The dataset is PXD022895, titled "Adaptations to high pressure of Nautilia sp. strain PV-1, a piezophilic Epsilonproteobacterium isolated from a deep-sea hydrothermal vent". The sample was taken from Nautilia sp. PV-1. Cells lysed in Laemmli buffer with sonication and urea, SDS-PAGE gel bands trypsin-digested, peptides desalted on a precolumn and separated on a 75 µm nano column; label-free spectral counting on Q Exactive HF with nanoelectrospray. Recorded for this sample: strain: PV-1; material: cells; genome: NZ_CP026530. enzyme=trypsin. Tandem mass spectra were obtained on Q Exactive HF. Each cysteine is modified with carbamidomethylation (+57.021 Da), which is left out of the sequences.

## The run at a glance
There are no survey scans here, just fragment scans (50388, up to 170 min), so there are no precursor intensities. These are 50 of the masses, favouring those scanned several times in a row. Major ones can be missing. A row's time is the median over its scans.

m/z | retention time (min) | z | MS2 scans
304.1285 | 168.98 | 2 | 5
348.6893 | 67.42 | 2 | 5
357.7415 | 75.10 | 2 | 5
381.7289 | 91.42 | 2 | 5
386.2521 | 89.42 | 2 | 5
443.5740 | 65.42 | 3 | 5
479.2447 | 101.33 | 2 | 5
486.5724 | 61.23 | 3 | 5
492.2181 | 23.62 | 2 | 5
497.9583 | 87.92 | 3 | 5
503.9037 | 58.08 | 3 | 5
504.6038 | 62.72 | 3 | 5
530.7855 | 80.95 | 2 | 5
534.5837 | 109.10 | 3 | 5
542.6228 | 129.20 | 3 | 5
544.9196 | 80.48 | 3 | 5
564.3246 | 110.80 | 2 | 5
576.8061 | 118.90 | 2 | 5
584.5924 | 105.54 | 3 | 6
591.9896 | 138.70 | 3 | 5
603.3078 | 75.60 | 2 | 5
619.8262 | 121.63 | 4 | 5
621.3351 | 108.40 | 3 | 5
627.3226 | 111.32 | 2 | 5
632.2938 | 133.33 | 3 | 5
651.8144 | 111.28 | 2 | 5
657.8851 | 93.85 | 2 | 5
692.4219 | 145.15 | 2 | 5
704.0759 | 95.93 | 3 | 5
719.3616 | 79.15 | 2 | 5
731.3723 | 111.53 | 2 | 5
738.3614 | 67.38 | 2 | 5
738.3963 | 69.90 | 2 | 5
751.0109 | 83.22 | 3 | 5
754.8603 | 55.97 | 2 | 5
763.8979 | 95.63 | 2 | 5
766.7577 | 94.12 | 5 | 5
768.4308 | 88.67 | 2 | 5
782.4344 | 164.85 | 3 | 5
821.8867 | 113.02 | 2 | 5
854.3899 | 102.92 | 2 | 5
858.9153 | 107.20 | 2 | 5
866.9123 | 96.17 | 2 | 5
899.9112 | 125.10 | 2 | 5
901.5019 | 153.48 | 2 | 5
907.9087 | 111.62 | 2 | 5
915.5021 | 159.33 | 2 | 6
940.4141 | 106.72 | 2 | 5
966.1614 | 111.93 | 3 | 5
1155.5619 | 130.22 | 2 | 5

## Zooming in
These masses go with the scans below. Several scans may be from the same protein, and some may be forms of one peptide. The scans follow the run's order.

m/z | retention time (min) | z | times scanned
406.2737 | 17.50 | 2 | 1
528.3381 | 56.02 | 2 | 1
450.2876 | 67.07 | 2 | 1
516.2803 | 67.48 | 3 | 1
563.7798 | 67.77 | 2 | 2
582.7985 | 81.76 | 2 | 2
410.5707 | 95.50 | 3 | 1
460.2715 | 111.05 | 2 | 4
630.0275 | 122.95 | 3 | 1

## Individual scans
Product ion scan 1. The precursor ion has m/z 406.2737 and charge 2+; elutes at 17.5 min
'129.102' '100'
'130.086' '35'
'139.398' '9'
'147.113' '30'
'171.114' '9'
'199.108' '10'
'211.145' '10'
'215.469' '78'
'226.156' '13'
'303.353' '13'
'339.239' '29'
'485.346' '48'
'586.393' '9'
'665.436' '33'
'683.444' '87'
Assigned peaks: 129.102 -> y1-H2O+ | 130.086 -> y1-NH3+ | 147.113 -> y1+ | 171.114 -> internal PT-CO | 199.108 -> internal PT | 211.145 -> internal PL | 226.156 -> b2+ | 339.239 -> internal PLK | 485.346 -> y4+ | 586.393 -> y5+ | 665.436 -> b6+ | 683.444 -> y6+
Potential peptides:
1) KPTPLKK (confident, 99%)

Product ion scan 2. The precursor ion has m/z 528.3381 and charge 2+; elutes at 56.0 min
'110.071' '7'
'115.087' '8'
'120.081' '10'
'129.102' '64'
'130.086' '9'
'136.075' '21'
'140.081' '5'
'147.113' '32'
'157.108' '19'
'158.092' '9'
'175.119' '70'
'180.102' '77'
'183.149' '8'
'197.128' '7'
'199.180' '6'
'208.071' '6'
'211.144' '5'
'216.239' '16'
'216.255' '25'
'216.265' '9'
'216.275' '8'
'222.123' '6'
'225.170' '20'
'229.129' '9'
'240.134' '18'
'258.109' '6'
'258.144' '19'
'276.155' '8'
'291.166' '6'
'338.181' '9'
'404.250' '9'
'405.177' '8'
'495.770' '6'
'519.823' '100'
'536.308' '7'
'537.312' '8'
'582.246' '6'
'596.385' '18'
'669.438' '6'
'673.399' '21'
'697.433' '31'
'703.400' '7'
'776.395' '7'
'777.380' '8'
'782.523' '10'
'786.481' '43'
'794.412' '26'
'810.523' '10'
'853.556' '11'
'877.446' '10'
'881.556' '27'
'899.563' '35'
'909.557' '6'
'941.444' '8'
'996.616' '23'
Assigned peaks: 157.108 -> y1-H2O+ | 158.092 -> y1-NH3+ | 175.119 -> y1+ | 229.129 -> y2-NH3+ | 519.823 -> precursor-NH3++ | 596.385 -> b5+ | 669.438 -> a6+ | 673.399 -> y6+ | 697.433 -> b6+ | 782.523 -> a7+ | 786.481 -> y7+ | 810.523 -> b7+ | 853.556 -> a8+ | 881.556 -> b8+ | 899.563 -> y8+
Potential peptides:
1) RIIVNTLAR (confident, 99%)

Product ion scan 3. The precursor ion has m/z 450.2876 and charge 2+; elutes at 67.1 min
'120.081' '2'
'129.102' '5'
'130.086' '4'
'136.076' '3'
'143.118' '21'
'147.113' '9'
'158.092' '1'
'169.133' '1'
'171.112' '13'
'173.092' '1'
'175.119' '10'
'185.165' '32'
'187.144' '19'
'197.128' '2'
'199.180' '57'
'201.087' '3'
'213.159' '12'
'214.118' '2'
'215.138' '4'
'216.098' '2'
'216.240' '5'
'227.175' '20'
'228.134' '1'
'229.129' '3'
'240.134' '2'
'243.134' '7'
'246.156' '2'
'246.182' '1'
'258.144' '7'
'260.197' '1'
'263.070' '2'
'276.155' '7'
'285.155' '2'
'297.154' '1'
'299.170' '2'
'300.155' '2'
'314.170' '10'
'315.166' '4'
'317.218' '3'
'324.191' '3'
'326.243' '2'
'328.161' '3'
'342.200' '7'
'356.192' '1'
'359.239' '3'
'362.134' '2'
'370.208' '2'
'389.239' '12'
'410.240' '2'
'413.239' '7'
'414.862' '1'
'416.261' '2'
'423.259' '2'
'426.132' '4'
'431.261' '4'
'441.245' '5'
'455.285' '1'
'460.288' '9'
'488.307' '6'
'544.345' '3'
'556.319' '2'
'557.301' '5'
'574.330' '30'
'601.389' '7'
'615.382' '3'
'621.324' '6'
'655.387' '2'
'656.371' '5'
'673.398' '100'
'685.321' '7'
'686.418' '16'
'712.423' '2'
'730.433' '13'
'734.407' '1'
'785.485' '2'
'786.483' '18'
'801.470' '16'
Compared with scan 2, this peptide measures about 156.10 Da lighter. The peaks in common include that scan's y1+, y6+ and y7+.
Assigned peaks: 158.092 -> y1-NH3+ | 175.119 -> y1+ | 185.165 -> internal IV-CO | 187.144 -> internal TL-CO | 197.128 -> internal TL-H2O | 199.180 -> a2+ | 213.159 -> internal IV | 214.118 -> internal VN | 215.138 -> internal TL | 216.098 -> internal NT | 227.175 -> b2+ | 229.129 -> y2-NH3+ | 246.156 -> y2+ | 297.154 -> internal VNT-H2O | 315.166 -> internal VNT | 326.243 -> b3+ | 359.239 -> y3+ | 423.259 -> b4-NH3+ | 460.288 -> y4+ | 556.319 -> y5-H2O+ | 557.301 -> y5-NH3+ | 574.330 -> y5+ | 655.387 -> y6-H2O+ | 656.371 -> y6-NH3+ | 673.398 -> y6+ | 786.483 -> y7+
Potential peptides:
1) IIVNTLAR (confident, 99%)
Probable second peptide in the scan: VAELVIEK/2 at m/z 450.77, with 147.113 -> y1+ | 171.112 -> b2+ | 276.155 -> y2+ | 300.155 -> b3+ | 389.239 -> y3+ | 413.239 -> b4+ | 488.307 -> y4+ | 601.389 -> y5+ | 730.433 -> y6+ | 801.470 -> y7+

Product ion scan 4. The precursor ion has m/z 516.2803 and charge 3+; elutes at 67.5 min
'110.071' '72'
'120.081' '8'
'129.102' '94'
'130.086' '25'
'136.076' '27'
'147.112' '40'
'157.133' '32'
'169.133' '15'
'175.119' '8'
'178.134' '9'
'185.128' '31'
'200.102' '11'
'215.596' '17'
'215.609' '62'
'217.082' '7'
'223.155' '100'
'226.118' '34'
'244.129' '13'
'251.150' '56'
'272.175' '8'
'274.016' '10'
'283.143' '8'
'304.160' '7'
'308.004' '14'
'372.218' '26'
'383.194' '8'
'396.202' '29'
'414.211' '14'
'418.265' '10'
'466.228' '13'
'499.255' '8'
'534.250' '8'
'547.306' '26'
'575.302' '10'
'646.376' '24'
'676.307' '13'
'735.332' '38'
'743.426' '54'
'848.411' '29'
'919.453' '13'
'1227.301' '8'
Assigned peaks: 110.071 -> immonium H | 120.081 -> immonium F | 129.102 -> y1-H2O+ | 130.086 -> y1-NH3+ | 136.076 -> immonium Y | 147.112 -> y1+ | 223.155 -> a2+ | 244.129 -> internal DK | 251.150 -> b2+ | 372.218 -> y7++ | 383.194 -> internal PVEG | 396.202 -> b3-H2O+ | 414.211 -> b3+ | 418.265 -> y4+ | 547.306 -> y5+ | 646.376 -> y6+ | 676.307 -> b5+ | 743.426 -> y7+
Potential peptides:
1) HIYFDKPVEGTIK (confident, 99%)

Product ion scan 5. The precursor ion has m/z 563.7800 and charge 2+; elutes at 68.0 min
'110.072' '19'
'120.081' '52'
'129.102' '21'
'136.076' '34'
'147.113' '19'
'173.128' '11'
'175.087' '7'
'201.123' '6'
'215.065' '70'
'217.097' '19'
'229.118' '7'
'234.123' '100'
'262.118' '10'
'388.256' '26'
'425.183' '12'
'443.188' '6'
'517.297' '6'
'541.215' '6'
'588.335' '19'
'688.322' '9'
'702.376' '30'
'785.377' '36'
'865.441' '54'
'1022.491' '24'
Assigned peaks: 120.081 -> immonium F | 129.102 -> y1-H2O+ | 136.076 -> immonium Y | 147.113 -> y1+ | 234.123 -> a2+ | 262.118 -> b2+ | 388.256 -> y4+ | 425.183 -> b3+ | 517.297 -> y5+ | 588.335 -> y6+ | 702.376 -> y7+ | 865.441 -> y8+
Potential peptides:
1) NFYNAEGAIK (confident, 99%)

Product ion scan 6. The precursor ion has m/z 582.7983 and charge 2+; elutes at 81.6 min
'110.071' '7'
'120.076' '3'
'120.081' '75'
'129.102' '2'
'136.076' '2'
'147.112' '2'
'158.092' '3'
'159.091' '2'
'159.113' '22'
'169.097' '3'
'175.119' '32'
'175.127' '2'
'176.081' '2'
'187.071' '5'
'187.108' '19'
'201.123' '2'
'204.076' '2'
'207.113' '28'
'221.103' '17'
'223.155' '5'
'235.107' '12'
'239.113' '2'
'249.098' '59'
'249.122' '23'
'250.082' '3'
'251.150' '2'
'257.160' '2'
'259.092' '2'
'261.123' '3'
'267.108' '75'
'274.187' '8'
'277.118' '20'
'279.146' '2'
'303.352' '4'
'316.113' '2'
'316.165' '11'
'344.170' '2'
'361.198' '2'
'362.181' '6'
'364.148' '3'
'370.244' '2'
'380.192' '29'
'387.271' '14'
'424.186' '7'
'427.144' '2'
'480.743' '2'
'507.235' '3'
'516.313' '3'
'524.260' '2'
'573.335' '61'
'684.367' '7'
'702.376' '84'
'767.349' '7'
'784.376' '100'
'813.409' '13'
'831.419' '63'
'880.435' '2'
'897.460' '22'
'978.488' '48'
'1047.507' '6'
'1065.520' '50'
Assigned peaks: 120.081 -> immonium F | 158.092 -> y1-NH3+ | 159.113 -> a2+ | 169.097 -> b2-H2O+ | 175.119 -> y1+ | 187.071 -> internal EG | 187.108 -> b2+ | 207.113 -> internal SF-CO | 235.107 -> internal SF | 249.122 -> internal FE-CO | 257.160 -> y2-NH3+ | 259.092 -> internal EE | 274.187 -> y2+ | 277.118 -> internal FE | 316.113 -> internal EEG | 316.165 -> b3-H2O+ | 364.148 -> internal SFE | 370.244 -> y3-NH3+ | 387.271 -> y3+ | 480.743 -> y8-H2O++ | 516.313 -> y4+ | 524.260 -> y9-H2O++ | 573.335 -> y5+ | 684.367 -> y6-H2O+ | 702.376 -> y6+ | 813.409 -> y7-H2O+ | 831.419 -> y7+ | 978.488 -> y8+ | 1047.507 -> y9-H2O+ | 1065.520 -> y9+
Potential peptides:
1) VSFEEGEIVR (confident, 99%)

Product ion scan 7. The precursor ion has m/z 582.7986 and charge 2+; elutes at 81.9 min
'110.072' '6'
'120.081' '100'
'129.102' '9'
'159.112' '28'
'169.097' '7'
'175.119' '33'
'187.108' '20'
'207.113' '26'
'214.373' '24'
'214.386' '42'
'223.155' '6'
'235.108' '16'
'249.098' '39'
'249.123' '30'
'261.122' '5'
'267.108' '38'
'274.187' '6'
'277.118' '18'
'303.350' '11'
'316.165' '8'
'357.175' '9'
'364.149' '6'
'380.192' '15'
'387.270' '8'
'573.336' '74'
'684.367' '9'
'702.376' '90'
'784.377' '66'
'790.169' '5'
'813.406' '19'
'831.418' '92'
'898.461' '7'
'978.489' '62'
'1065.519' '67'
Same precursor as scan 6 and at about the same time. The peaks in common include that scan's y1+, y2+, y3+, y5+, y6+, y7+, y8+ and y9+.
Assigned peaks: 120.081 -> immonium F | 159.112 -> a2+ | 169.097 -> b2-H2O+ | 175.119 -> y1+ | 187.108 -> b2+ | 207.113 -> internal SF-CO | 235.108 -> internal SF | 249.123 -> internal FE-CO | 274.187 -> y2+ | 277.118 -> internal FE | 316.165 -> b3-H2O+ | 364.149 -> internal SFE | 387.270 -> y3+ | 573.336 -> y5+ | 684.367 -> y6-H2O+ | 702.376 -> y6+ | 813.406 -> y7-H2O+ | 831.418 -> y7+ | 978.489 -> y8+ | 1065.519 -> y9+
Potential peptides:
1) VSFEEGEIVR (confident, 99%)

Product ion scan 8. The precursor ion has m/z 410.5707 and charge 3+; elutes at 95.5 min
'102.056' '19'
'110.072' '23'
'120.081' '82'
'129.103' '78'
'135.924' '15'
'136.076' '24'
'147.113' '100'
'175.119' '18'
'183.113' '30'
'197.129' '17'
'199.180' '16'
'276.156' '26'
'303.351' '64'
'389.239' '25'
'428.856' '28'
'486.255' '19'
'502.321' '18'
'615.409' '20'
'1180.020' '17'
Assigned peaks: 102.056 -> immonium E | 129.103 -> y1-H2O+ | 147.113 -> y1+ | 276.156 -> y2+ | 389.239 -> y3+ | 486.255 -> b4+ | 502.321 -> y4+ | 615.409 -> y5+
Potential peptides:
1) KEDIELILEK (confident, 98%)

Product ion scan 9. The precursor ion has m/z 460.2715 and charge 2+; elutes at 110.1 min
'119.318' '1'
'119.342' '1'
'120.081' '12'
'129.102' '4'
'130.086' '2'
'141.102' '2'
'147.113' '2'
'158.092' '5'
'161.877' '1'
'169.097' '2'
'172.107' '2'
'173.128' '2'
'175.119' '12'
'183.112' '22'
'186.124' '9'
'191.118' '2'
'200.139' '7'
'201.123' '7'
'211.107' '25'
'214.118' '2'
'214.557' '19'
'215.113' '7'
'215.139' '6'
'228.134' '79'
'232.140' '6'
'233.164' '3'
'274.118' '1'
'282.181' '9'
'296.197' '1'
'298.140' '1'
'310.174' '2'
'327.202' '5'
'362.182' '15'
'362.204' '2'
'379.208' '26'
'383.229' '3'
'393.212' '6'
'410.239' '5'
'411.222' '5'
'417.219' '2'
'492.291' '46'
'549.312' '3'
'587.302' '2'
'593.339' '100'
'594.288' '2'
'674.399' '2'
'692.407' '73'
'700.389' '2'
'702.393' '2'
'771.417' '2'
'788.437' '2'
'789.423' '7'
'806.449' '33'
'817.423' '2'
Assigned peaks: 120.081 -> immonium F | 158.092 -> y1-NH3+ | 173.128 -> internal VT-CO | 175.119 -> y1+ | 183.112 -> internal VT-H2O | 186.124 -> internal NV-CO | 200.139 -> a2+ | 201.123 -> internal VT | 211.107 -> b2-NH3+ | 214.118 -> internal NV | 215.113 -> y2-NH3+ | 215.139 -> internal TI | 228.134 -> b2+ | 232.140 -> y2+ | 310.174 -> b3-NH3+ | 327.202 -> b3+ | 362.182 -> y3-NH3+ | 362.204 -> internal TIF | 379.208 -> y3+ | 410.239 -> b4-H2O+ | 411.222 -> b4-NH3+ | 492.291 -> y4+ | 593.339 -> y5+ | 674.399 -> y6-H2O+ | 692.407 -> y6+ | 788.437 -> y7-H2O+ | 789.423 -> y7-NH3+ | 806.449 -> y7+
Potential peptides:
1) LNVTIFGR (confident, 99%)

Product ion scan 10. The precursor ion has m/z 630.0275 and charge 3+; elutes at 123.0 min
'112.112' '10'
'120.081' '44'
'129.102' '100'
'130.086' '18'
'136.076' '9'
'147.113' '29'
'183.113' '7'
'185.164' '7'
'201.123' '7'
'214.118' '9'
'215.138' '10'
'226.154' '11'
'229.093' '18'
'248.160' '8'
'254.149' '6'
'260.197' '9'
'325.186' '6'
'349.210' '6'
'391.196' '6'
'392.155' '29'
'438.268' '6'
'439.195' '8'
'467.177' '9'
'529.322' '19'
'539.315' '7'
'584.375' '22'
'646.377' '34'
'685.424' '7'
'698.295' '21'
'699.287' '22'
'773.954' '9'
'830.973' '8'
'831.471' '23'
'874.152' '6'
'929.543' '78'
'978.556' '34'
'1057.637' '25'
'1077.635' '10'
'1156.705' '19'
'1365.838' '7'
Assigned peaks: 120.081 -> immonium F | 129.102 -> y1-H2O+ | 130.086 -> y1-NH3+ | 136.076 -> immonium Y | 147.113 -> y1+ | 214.118 -> internal VN | 226.154 -> internal KP | 229.093 -> internal NN | 260.197 -> y2+ | 325.186 -> internal PQV | 391.196 -> internal NYI | 392.155 -> internal NNY | 438.268 -> internal PQVL | 439.195 -> b5-NH3+ | 529.322 -> y9++ | 584.375 -> y5+ | 685.424 -> y6+ | 773.954 -> y13++ | 830.973 -> y14++ | 929.543 -> y8+ | 1057.637 -> y9+ | 1156.705 -> y10+
Potential peptides:
1) AGVNNYIVKPFTPQVLK (confident, 99%)

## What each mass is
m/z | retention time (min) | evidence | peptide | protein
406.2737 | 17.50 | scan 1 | KPTPLKK | nusG
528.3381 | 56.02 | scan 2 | RIIVNTLAR | Chemotaxis response regulator (B9L7G3)
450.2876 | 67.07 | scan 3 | IIVNTLAR | Chemotaxis response regulator (B9L7G3)
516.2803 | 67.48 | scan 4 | HIYFDKPVEGTIK | NADH dehydrogenase i chain l (B9L618)
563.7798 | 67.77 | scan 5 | NFYNAEGAIK | NADH dehydrogenase i chain l (B9L618)
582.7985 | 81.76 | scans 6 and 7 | VSFEEGEIVR | nusG
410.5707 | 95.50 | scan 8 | KEDIELILEK | nusG
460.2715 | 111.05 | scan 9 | LNVTIFGR | nusG
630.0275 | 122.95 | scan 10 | AGVNNYIVKPFTPQVLK | Chemotaxis response regulator (B9L7G3)

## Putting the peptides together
- Scans 1, 6, 7, 8 and 9: 4 peptides of Transcription termination/antitermination protein NusG (nusG, B9L7J1, Nautilia profundicola). These scans cover residues 92-107, 118-127 and 152-159 of its 174 residues.
- Scans 2, 3 and 10: 3 peptides of Chemotaxis response regulator (NAMH_0134, B9L7G3, Nautilia profundicola). These scans cover residues 14-22 and 97-113 of its 125 residues.
- Scans 4 and 5: 2 peptides of NADH dehydrogenase i chain l (NAMH_1414, B9L618, Nautilia profundicola). These scans cover residues 126-135 and 397-409 of its 445 residues.